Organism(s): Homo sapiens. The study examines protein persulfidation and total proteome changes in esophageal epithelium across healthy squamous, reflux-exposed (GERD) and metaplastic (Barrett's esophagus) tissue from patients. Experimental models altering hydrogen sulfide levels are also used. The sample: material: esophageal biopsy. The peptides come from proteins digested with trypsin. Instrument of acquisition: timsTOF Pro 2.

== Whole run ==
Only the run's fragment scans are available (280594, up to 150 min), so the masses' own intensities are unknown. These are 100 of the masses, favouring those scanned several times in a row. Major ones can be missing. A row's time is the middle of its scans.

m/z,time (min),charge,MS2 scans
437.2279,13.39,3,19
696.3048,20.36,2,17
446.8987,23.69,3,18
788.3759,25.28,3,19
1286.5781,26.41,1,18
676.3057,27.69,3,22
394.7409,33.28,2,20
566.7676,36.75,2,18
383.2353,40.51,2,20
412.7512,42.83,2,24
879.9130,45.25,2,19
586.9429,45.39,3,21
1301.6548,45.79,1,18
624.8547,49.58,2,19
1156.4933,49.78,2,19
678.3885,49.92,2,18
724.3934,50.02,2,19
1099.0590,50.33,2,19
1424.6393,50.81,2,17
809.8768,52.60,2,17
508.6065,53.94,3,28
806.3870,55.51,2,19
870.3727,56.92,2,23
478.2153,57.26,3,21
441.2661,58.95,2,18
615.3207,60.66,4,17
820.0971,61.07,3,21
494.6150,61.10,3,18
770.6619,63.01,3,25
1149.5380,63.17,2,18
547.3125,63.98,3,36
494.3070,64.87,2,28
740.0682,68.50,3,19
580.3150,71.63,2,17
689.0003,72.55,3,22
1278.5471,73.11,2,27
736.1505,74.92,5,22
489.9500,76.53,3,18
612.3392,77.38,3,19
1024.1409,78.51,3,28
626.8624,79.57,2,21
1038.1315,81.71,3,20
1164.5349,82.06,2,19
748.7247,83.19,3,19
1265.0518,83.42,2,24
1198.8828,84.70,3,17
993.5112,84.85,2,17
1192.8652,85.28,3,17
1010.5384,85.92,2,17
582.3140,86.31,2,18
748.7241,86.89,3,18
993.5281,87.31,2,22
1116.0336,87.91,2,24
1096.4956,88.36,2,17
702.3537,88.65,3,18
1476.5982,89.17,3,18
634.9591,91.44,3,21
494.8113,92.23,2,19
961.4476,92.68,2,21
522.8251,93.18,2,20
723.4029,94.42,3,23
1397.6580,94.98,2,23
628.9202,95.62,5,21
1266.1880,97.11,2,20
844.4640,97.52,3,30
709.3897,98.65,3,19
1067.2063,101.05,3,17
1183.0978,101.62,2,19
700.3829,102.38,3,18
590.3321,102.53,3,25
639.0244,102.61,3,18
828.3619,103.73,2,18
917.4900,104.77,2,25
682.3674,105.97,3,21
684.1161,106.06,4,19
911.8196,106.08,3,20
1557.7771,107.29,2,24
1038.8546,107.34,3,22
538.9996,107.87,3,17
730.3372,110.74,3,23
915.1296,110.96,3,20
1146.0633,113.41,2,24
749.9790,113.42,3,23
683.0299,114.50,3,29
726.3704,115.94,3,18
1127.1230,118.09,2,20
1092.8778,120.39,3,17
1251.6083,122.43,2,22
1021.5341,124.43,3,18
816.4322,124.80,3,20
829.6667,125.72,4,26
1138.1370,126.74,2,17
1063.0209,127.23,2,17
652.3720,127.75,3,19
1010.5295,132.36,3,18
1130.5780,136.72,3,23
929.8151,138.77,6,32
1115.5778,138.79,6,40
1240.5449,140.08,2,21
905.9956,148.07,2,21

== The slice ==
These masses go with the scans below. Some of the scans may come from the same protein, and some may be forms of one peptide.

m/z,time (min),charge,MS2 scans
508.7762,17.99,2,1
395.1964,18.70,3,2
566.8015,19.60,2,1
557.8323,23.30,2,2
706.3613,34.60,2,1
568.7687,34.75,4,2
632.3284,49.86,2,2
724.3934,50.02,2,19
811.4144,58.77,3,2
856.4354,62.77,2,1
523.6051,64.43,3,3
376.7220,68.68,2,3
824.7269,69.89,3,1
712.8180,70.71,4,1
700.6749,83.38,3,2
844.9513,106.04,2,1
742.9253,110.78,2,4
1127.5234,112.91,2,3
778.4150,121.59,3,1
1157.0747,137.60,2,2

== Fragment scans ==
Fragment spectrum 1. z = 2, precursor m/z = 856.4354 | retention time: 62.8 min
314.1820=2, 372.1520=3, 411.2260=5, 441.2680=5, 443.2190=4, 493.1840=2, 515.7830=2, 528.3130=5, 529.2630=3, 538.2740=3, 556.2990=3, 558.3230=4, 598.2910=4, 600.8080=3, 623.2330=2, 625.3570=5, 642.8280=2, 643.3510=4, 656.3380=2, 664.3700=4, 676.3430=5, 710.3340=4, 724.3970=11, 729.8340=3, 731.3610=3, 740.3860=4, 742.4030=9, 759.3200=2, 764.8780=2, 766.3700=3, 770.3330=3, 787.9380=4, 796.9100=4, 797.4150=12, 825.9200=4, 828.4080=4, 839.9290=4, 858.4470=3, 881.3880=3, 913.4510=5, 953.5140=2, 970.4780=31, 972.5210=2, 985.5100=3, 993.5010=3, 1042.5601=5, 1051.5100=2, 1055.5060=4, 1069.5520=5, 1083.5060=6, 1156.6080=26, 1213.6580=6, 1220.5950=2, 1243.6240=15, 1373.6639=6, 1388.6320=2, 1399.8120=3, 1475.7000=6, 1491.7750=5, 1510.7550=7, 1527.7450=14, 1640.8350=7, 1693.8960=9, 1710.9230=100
Best candidate: AIGGGLSSVGGGSSTIKYT
Estimated probability: 0.99
Other candidates: none
Fragment ions:
- 411.2260: y3
- 625.3570: y5
- 913.4510: y9
- 970.4780: y10
- 1069.5520: y11
- 1243.6240: y13
- 1527.7450: y17
- 1640.8350: y18
- 556.2990: b7
- 643.3510: b8
- 742.4030: b9
- 796.9100: b18 2+
- 1510.7550: y17-NH3
- 724.3970: b9-H2O
- 528.3130: a7

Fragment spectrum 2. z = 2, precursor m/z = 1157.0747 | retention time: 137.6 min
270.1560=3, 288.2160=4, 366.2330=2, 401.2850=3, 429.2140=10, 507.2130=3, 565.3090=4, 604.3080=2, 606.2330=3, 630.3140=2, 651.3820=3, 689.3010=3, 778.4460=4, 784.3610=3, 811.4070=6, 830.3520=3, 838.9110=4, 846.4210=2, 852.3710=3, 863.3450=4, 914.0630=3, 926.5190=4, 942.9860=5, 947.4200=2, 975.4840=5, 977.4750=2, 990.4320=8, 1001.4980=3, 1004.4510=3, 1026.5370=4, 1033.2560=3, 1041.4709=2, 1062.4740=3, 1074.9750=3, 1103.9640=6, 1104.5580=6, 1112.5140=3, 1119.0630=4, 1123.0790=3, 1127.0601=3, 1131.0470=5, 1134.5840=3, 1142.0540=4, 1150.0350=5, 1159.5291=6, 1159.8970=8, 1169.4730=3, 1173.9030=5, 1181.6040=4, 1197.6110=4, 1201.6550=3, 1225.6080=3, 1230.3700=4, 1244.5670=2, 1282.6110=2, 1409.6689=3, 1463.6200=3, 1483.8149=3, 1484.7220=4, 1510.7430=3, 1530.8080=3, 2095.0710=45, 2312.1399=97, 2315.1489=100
Best candidate: AM(ox)PLPEEVTQILEENSDLIR
Estimated probability: 0.90
Other candidates: none
Fragment ions:
- 401.2850: y3
- 846.4210: y7
- 975.4840: y8
- 1201.6550: y10
- 942.9860: y16 2+
- 2095.0710: y18
- 429.2140: b4
- 784.3610: b7
- 1112.5140: b10
- 1225.6080: b11
- 1197.6110: a11

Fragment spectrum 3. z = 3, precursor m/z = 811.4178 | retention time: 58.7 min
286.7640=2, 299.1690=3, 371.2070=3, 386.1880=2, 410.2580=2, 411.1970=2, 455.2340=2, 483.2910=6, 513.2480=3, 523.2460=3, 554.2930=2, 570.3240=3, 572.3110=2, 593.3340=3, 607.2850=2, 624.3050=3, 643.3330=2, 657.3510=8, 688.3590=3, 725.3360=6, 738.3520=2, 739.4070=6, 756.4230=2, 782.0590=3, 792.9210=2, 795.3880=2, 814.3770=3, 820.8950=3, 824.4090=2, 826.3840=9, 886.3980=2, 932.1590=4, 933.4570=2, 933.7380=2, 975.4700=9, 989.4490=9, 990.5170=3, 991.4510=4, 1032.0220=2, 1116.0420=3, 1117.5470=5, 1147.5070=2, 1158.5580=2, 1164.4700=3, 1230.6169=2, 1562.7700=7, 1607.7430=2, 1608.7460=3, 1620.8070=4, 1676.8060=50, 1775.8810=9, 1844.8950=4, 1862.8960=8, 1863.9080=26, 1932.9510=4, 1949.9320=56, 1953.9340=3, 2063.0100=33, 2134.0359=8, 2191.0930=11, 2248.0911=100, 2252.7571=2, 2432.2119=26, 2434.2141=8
Best candidate: none found

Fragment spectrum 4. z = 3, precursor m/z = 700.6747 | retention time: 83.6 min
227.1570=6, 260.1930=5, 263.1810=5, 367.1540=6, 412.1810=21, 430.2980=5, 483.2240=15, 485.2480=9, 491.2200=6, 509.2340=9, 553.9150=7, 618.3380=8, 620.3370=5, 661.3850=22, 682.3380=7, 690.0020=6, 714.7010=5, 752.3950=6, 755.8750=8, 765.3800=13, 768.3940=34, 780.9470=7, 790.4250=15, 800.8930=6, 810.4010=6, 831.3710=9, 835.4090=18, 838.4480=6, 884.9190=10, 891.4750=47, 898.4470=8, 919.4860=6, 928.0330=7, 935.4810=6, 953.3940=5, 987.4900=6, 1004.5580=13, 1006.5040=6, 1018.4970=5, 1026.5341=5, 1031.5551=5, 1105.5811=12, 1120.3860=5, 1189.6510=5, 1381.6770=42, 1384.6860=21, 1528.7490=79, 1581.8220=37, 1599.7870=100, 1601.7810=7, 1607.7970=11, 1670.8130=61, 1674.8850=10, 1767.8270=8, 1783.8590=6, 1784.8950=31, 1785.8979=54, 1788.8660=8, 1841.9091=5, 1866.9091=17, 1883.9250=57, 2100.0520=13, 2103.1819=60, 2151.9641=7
Best candidate: ESVNAAFEM(ox)TLTEGSKLEK
Estimated probability: 0.99
Other candidates: none
Fragment ions:
- 661.3850: y6
- 790.4250: y7
- 891.4750: y8
- 1004.5580: y9
- 1381.6770: y12
- 1528.7490: y13
- 1599.7870: y14
- 1670.8130: y15
- 1883.9250: y17
- 682.3380: y12-H2O 2+
- 755.8750: y13-H2O 2+
- 1767.8270: y16-NH3
- 1866.9091: y17-NH3
- 412.1810: b4-H2O

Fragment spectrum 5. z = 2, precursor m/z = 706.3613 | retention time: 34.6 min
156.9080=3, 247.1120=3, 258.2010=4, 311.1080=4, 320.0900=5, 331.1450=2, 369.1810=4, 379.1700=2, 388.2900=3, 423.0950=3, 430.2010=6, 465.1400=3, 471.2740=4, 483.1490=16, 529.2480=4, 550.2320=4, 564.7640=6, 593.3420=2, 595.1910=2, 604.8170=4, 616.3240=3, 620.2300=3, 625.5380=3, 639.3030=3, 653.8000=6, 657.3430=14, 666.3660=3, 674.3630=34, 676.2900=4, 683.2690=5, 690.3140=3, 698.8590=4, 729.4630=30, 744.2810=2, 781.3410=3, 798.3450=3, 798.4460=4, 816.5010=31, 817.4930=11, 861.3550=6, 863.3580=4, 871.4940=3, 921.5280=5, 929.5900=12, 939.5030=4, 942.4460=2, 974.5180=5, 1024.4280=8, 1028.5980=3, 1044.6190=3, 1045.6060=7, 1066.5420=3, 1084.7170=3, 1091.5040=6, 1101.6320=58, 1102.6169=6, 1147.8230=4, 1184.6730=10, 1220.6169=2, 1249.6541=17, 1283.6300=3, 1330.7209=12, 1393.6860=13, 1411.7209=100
Best candidate: YM(ox)GDLSGGQVLKK
Estimated probability: 0.99
Other candidates: none
Fragment ions:
- 388.2900: y3
- 729.4630: y7
- 816.5010: y8
- 929.5900: y9
- 1044.6190: y10
- 1101.6320: y11
- 311.1080: b2
- 483.1490: b4
- 683.2690: b6
- 1024.4280: b10
- 1184.6730: y12-CH4SO
- 616.3240: y12-NH3 2+
- 465.1400: b4-H2O
- 1411.7209: parent
- 320.0900: int(M(ox)GD)

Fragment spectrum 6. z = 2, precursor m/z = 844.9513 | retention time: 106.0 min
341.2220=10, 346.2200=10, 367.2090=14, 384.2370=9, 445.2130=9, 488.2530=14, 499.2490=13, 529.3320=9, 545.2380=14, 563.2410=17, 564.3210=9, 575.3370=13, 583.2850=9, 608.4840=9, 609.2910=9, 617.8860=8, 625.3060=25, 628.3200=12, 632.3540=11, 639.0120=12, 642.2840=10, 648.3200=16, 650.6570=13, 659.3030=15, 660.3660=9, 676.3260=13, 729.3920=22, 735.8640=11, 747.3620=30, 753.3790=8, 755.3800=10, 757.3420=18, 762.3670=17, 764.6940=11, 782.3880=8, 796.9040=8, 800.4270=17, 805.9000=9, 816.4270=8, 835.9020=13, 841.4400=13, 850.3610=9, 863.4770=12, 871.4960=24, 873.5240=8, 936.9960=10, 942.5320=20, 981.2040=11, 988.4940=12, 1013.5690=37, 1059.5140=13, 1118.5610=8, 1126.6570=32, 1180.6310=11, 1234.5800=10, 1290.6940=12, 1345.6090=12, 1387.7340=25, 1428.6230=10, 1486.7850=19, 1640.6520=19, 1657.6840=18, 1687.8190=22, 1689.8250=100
Best candidate: NTM(ox)SLLAANN(deam)LLAGLR
Estimated probability: 0.20
Other candidates: NTM(ox)SLLAAN(deam)NLLAGLR - 0.20
Fragment ions, taking the likeliest candidate:
- 871.4960: y8
- 942.5320: y9
- 1013.5690: y10
- 1126.6570: y11
- 563.2410: b5
- 676.3260: b6
- 747.3620: b7
- 499.2490: b5-CH4SO
- 545.2380: b5-H2O
- 659.3030: b6-NH3

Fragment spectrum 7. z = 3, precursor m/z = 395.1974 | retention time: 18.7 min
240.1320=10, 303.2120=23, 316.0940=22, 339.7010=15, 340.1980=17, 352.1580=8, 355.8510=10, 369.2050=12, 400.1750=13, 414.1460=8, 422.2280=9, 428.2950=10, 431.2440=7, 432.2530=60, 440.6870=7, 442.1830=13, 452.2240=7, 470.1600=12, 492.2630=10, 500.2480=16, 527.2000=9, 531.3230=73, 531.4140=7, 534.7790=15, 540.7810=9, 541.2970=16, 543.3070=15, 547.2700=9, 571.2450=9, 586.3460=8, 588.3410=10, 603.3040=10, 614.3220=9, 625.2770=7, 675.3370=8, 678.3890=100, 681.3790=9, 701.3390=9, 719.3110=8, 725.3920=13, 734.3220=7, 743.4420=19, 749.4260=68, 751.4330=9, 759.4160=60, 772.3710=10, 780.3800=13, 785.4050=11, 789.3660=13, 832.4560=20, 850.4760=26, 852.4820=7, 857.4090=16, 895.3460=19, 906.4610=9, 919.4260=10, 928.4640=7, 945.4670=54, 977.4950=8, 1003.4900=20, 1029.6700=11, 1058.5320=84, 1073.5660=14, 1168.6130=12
Best candidate: EGM(ox)TAFVEKR
Estimated probability: 0.99
Other candidates: none
Fragment ions:
- 303.2120: y2
- 432.2530: y3
- 531.3230: y4
- 678.3890: y5
- 339.7010: y5 2+
- 749.4260: y6
- 850.4760: y7
- 832.4560: y7-H2O
- 316.0940: b3-H2O
- 734.3220: b7-H2O
- 945.4670: b9-CH4SO

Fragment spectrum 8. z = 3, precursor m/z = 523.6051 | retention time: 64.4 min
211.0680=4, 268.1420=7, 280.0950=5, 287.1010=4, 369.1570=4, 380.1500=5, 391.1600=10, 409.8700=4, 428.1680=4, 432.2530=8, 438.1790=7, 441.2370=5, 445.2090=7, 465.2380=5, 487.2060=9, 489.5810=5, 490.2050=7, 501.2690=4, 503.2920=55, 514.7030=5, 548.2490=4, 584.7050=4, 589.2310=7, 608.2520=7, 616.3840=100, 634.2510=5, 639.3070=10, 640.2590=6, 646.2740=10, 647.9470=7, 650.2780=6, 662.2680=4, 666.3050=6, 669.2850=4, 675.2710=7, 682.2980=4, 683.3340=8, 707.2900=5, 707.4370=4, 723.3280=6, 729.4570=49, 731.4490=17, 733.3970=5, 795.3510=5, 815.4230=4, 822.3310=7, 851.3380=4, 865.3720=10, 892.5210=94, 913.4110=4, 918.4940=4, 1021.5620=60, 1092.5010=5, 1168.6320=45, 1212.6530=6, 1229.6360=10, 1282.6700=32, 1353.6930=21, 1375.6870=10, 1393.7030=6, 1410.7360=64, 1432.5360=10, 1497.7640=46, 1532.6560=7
Best candidate: ASGANFEYIIAEKR
Estimated probability: 0.99
Other candidates: none
Fragment ions:
- 432.2530: y3
- 503.2920: y4
- 616.3840: y5
- 729.4570: y6
- 892.5210: y7
- 1021.5620: y8
- 1168.6320: y9
- 1282.6700: y10
- 1353.6930: y11
- 1410.7360: y12
- 1497.7640: y13
- 548.2490: b6
- 1393.7030: y12-NH3
- 822.3310: b8-H2O
- 391.1600: int(NFE)

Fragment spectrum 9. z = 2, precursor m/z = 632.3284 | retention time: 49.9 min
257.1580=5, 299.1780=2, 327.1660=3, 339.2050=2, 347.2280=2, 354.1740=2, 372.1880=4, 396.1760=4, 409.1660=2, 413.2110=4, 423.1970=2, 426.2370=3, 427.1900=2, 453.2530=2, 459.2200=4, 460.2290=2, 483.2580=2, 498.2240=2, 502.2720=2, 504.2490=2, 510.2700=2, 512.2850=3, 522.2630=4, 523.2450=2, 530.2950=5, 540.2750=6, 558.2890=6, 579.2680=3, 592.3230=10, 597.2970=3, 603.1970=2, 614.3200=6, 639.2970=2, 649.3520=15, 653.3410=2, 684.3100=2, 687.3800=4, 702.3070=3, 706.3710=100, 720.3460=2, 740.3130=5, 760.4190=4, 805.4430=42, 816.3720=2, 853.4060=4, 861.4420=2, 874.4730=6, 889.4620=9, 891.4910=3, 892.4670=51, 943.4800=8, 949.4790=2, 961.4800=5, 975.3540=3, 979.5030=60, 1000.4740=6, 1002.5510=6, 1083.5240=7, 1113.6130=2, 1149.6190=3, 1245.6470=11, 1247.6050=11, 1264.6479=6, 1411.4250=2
Best candidate: GGGLSSVGGGSSTIK
Estimated probability: 0.99
Other candidates: none
Fragment ions:
- 592.3230: y6
- 649.3520: y7
- 706.3710: y8
- 805.4430: y9
- 892.4670: y10
- 979.5030: y11
- 1149.6190: y13
- 372.1880: b5
- 459.2200: b6
- 558.2890: b7
- 816.3720: b11
- 874.4730: y10-H2O
- 961.4800: y11-H2O
- 354.1740: b5-H2O
- 540.2750: b7-H2O
- 597.2970: b8-H2O
- 530.2950: a7

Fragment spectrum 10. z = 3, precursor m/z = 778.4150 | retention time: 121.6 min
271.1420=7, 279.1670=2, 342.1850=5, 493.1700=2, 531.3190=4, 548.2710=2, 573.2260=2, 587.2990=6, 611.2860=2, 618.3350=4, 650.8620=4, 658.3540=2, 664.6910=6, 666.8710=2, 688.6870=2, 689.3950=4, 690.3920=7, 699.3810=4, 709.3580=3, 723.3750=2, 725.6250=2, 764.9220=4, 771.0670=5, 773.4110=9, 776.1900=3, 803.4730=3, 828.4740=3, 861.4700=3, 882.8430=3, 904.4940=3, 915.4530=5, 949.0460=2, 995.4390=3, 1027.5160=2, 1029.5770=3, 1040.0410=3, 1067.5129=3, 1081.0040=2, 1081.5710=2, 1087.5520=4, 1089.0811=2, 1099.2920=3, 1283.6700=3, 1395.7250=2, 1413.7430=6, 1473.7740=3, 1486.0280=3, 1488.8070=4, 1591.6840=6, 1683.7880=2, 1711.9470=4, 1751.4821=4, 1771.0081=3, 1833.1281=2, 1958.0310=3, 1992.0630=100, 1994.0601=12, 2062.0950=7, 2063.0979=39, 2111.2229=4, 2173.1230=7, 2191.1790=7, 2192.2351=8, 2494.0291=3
Best candidate: AAQAPSSFQLLYDLKLPVEDK
Estimated probability: 0.90
Other candidates: none
Fragment ions:
- 587.2990: y5
- 828.4740: y7
- 666.8710: y11 2+
- 904.4940: y15 2+
- 1992.0630: y17
- 2063.0979: y18
- 2191.1790: y19
- 271.1420: b3
- 342.1850: y6-NH3 2+
- 658.3540: y11-NH3 2+
- 2173.1230: y19-H2O
- 1087.5520: y19-NH3 2+

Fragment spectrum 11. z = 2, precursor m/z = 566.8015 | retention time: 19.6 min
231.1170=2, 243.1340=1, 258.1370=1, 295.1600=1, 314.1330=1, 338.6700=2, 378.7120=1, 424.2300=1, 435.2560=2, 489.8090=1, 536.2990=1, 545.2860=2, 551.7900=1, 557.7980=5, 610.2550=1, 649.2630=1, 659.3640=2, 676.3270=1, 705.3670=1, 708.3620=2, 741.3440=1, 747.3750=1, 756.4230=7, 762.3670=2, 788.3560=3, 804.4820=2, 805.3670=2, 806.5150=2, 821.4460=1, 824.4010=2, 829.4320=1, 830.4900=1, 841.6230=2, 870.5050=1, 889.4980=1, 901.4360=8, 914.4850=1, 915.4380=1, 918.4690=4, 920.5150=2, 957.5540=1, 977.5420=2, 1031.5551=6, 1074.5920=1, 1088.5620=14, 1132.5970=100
Best candidate: TLLESERER
Estimated probability: 0.99
Other candidates: none
Fragment ions:
- 295.1600: y4 2+
- 676.3270: y5
- 338.6700: y5 2+
- 805.3670: y6
- 918.4690: y7
- 1031.5551: y8
- 829.4320: b7
- 788.3560: y6-NH3
- 901.4360: y7-NH3
- 557.7980: parent-H2O 2+

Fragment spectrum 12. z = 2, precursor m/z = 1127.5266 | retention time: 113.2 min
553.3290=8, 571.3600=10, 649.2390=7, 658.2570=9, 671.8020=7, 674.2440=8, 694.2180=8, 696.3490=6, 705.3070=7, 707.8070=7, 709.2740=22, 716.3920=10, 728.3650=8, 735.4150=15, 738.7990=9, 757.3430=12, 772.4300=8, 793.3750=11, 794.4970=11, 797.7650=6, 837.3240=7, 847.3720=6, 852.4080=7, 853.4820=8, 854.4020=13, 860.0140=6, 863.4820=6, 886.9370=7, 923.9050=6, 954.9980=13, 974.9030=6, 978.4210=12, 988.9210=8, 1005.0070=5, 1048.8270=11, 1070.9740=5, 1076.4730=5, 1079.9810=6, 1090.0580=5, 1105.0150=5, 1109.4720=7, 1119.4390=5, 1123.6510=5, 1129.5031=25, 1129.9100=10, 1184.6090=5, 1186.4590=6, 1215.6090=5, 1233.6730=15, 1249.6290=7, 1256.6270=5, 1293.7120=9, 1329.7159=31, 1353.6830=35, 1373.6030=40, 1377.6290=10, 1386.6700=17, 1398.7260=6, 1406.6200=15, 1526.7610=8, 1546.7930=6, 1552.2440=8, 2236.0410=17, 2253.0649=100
Best candidate: LATTALYFTYSALEEEM(ox)ER
Estimated probability: 0.60
Other candidates: none
Fragment ions:
- 709.2740: y5
- 1109.4720: y9
- 1373.6030: y11
- 1070.9740: y18 2+
- 553.3290: b6-H2O
- 716.3920: b7-H2O
- 863.4820: b8-H2O
- 1398.7260: b13-H2O

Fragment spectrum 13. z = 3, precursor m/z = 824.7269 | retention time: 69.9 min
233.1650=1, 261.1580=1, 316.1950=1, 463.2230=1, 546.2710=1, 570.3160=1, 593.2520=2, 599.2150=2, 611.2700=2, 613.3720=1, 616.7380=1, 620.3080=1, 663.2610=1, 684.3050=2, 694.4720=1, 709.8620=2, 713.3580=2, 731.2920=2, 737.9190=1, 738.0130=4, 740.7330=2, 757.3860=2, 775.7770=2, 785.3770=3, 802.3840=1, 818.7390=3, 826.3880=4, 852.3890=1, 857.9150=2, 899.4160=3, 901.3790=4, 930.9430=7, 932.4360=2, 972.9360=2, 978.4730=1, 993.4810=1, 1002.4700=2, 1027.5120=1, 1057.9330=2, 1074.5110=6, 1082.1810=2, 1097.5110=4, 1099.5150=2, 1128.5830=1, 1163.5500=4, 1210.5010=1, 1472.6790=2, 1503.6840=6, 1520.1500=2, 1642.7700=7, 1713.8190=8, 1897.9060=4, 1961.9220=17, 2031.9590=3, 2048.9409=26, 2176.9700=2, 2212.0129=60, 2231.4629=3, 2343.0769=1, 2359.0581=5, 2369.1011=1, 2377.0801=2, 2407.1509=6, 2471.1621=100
Best candidate: LFYSTFATDDRKEGM(ox)TAFVEK
Estimated probability: 0.90
Other candidates: none
Fragment ions:
- 1642.7700: y14
- 1713.8190: y15
- 930.9430: y16 2+
- 1961.9220: y17
- 2048.9409: y18
- 2212.0129: y19
- 738.0130: y19 3+
- 2359.0581: y20
- 261.1580: b2
- 1163.5500: b20 2+
- 972.9360: y17-NH3 2+
- 2031.9590: y18-NH3
- 1097.5110: y19-H2O 2+
- 233.1650: a2
- 818.7390: parent-H2O 3+

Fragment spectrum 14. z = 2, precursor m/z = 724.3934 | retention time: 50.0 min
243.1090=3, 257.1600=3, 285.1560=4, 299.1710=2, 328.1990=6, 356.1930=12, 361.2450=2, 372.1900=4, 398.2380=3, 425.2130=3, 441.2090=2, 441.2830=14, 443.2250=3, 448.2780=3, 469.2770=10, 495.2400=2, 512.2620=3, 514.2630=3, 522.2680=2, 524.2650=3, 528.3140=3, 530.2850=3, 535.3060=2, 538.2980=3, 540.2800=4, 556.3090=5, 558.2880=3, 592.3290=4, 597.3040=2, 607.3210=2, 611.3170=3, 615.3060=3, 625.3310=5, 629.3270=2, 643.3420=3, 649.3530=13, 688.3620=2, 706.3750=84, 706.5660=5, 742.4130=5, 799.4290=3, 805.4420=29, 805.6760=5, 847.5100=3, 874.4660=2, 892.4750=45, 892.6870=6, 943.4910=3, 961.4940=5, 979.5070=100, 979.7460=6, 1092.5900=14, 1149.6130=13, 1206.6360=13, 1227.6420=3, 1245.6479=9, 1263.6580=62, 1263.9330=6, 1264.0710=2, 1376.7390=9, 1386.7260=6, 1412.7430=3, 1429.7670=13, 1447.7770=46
Relative to scan 9, this peptide measures about 184.13 Da heavier. Recurring here: that scan's y6, y7, y8, y9, y10, y11 and y13. Moved by the same mass: that scan's b5 to 556.3090 (b7 here), b6 to 643.3420 (b8 here), b7 to 742.4130 (b9 here).
Best candidate: AIGGGLSSVGGGSSTIK
Estimated probability: 0.99
Other candidates: none
Fragment ions:
- 361.2450: y3
- 448.2780: y4
- 535.3060: y5
- 592.3290: y6
- 649.3530: y7
- 706.3750: y8
- 805.4420: y9
- 892.4750: y10
- 979.5070: y11
- 1092.5900: y12
- 1149.6130: y13
- 1206.6360: y14
- 1263.6580: y15
- 1376.7390: y16
- 299.1710: b4
- 356.1930: b5
- 469.2770: b6
- 556.3090: b7
- 643.3420: b8
- 742.4130: b9
- 799.4290: b10
- 688.3620: y8-H2O
- 874.4660: y10-H2O
- 961.4940: y11-H2O
- 1245.6479: y15-H2O
- 538.2980: b7-H2O
- 625.3310: b8-H2O
- 328.1990: a5
- 441.2830: a6
- 528.3140: a7
- 1447.7770: parent
- 285.1560: int(IGGG)

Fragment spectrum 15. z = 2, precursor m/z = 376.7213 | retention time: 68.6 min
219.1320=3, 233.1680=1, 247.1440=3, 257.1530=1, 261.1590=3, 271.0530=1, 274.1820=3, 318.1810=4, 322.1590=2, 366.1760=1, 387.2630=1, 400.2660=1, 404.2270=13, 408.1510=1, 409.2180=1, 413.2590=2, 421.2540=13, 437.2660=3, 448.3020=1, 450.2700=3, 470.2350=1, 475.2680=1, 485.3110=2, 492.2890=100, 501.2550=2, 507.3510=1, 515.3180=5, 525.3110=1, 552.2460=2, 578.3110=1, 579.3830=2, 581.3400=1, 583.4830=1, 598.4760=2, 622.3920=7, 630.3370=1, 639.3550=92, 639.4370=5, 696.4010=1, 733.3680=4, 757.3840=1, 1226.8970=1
Best candidate: not identified

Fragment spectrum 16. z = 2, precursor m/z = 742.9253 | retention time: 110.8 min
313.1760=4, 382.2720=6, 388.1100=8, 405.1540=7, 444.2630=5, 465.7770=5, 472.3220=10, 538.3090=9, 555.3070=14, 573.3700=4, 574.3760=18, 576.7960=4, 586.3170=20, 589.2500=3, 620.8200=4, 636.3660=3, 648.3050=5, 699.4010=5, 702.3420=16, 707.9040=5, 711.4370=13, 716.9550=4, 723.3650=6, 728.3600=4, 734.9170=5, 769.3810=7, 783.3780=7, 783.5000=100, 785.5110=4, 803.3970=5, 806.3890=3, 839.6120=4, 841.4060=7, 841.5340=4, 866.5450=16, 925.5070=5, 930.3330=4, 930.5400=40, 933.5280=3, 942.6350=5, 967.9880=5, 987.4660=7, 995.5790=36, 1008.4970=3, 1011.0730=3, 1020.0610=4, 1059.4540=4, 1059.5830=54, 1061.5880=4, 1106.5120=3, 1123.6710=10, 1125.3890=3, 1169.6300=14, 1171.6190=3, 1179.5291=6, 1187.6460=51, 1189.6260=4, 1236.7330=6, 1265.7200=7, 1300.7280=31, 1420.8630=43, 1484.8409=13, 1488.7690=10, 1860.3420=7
Best candidate: ALLQEM(ox)PLTALLR
Estimated probability: 0.99
Other candidates: none
Fragment ions:
- 472.3220: y4
- 573.3700: y5
- 783.5000: y7
- 930.5400: y8
- 465.7770: y8 2+
- 1059.5830: y9
- 1187.6460: y10
- 1300.7280: y11
- 555.3070: b5
- 702.3420: b6
- 866.5450: y8-CH4SO
- 995.5790: y9-CH4SO
- 1169.6300: y10-H2O
- 1236.7330: y11-CH4SO
- 1484.8409: parent

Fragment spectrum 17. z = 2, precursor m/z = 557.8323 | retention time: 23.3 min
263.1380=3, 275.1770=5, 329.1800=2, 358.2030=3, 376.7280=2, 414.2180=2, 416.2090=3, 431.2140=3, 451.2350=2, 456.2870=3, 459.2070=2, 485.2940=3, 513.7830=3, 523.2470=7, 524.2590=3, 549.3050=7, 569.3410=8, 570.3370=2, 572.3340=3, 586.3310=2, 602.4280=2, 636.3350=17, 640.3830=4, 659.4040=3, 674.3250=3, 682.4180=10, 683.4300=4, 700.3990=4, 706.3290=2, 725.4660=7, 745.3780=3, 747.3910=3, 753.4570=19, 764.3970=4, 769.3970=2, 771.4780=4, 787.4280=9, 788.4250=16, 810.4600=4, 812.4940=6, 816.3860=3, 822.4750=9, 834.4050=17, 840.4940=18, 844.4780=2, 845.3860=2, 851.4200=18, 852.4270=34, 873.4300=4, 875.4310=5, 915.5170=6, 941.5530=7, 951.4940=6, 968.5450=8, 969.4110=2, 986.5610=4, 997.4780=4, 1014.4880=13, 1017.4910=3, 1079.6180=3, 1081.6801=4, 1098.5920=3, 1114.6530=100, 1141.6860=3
Best candidate: AREVLLASQK
Estimated probability: 0.99
Other candidates: none
Fragment ions:
- 659.4040: y6
- 569.3410: b5
- 682.4180: b6
- 753.4570: b7
- 840.4940: b8
- 968.5450: b9
- 416.2090: y4-NH3
- 822.4750: b8-H2O
- 725.4660: a7
- 812.4940: a8
- 1114.6530: parent
Probably co-isolated: VYSQLTM(ox)QK, 2+, precursor 557.28. Ions: b2 263.1380, y4 523.2470, y5 636.3350, y6 764.3970, y7 851.4200, y8 1014.4880

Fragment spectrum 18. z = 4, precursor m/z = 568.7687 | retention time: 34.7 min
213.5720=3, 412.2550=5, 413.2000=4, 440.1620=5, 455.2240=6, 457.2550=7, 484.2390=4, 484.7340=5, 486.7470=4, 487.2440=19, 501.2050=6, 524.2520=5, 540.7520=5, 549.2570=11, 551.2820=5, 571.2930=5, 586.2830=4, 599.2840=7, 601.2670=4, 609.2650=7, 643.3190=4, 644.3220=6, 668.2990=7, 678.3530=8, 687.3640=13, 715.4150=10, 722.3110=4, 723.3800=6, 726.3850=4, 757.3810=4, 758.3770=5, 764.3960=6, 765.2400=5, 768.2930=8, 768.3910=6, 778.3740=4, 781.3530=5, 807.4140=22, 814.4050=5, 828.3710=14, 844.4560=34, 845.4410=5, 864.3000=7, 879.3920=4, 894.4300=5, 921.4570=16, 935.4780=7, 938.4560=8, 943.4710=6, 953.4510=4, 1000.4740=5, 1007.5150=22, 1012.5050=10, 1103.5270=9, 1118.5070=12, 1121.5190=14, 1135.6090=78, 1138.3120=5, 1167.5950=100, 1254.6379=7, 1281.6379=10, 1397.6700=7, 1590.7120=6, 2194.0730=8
Best candidate: KNDKEAAGEGPALYEDPPDQK
Estimated probability: 0.90
Other candidates: none
Fragment ions:
- 487.2440: y4
- 828.3710: y7
- 757.3810: b7
- 814.4050: b8
- 1000.4740: b10
- 549.2570: b11 2+
- 1281.6379: b13
- 540.7520: b11-NH3 2+
- 778.3740: b15-H2O 2+

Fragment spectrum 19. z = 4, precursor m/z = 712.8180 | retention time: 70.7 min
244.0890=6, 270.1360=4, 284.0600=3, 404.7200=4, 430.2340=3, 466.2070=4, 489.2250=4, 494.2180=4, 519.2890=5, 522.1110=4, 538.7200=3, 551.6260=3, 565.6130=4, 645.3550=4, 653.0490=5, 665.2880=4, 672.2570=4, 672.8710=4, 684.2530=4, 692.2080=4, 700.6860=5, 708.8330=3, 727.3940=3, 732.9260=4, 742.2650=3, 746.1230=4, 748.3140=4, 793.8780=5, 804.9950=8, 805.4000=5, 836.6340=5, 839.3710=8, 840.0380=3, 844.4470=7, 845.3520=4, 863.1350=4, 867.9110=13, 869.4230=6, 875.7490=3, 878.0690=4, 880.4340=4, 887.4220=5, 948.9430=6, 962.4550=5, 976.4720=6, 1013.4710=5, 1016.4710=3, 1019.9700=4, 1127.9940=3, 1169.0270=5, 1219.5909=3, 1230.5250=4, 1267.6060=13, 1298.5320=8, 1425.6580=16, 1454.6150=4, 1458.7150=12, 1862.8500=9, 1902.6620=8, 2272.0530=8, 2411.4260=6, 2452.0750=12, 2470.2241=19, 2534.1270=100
Best candidate: DAGAPTYM(ox)YEFQYRPSFSSDM(ox)KPK
Estimated probability: 0.90
Other candidates: none
Fragment ions:
- 519.2890: y4
- 270.1360: y7 3+
- 1458.7150: y12
- 793.8780: y13 2+
- 1862.8500: y15
- 1013.4710: y16 2+
- 2534.1270: y20
- 244.0890: b3

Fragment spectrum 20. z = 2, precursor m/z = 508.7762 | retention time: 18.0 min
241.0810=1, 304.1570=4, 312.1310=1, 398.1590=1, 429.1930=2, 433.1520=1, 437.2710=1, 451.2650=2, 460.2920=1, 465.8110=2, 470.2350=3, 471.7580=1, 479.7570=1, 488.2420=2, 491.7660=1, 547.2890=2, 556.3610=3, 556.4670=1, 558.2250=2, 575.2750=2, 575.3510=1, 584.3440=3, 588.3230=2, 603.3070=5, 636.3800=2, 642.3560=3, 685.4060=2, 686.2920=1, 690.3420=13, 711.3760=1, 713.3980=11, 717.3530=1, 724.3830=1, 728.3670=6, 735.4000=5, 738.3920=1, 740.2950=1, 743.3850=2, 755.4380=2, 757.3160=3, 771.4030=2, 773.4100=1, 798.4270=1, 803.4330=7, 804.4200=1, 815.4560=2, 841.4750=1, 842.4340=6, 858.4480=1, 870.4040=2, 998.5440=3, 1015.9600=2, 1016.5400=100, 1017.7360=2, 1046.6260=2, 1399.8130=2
Best candidate: GRLSGIEER
Estimated probability: 0.99
Other candidates: none
Fragment ions:
- 304.1570: y2
- 603.3070: y5
- 690.3420: y6
- 803.4330: y7
- 584.3440: b6
- 713.3980: b7
- 842.4340: b8
- 471.7580: y8-NH3 2+
- 1016.5400: parent

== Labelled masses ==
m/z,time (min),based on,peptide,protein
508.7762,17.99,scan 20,GRLSGIEER,SPTBN1
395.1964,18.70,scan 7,EGM(ox)TAFVEKR,ECHS1
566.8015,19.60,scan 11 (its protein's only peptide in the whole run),TLLESERER,RNASEH2A (rests on one peptide)
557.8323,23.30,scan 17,AREVLLASQK,MRPS16
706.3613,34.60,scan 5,YM(ox)GDLSGGQVLKK,HMOX2
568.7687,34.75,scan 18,KNDKEAAGEGPALYEDPPDQK,APEX1
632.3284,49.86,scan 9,GGGLSSVGGGSSTIK,"KRT6A (or a close relative), a contaminant"
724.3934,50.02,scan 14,AIGGGLSSVGGGSSTIK,"KRT6A (or a close relative), a contaminant"
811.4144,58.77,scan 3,not assigned,-
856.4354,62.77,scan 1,AIGGGLSSVGGGSSTIKYT,"KRT6A (or a close relative), a contaminant"
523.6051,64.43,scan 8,ASGANFEYIIAEKR,ECHS1
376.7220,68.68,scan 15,not assigned,-
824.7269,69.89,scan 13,LFYSTFATDDRKEGM(ox)TAFVEK,ECHS1
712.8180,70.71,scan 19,DAGAPTYM(ox)YEFQYRPSFSSDM(ox)KPK,CES1
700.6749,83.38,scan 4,ESVNAAFEM(ox)TLTEGSKLEK,ECHS1
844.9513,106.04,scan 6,NTM(ox)SLLAANN(deam)LLAGLR (only a guess),"GRHPR, if the peptide is right"
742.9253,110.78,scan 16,ALLQEM(ox)PLTALLR,RO60
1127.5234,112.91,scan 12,LATTALYFTYSALEEEM(ox)ER (uncertain),"HMOX2, if the peptide is right"
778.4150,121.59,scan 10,AAQAPSSFQLLYDLKLPVEDK,MTHFD1
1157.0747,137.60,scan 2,AM(ox)PLPEEVTQILEENSDLIR,EFL1

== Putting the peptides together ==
- Scans 1, 9 and 14: 3 peptides of Keratin, type II cytoskeletal 6A (KRT6A, P02538), a common contaminant. These scans cover residues 534-552 of its 564 residues. Each could also come from a close relative.
- Scans 4, 7, 8 and 13: 4 peptides of Enoyl-CoA hydratase, mitochondrial (ECHS1, P30084). These scans cover residues 28-41, 242-260 and 262-283 of its 290 residues.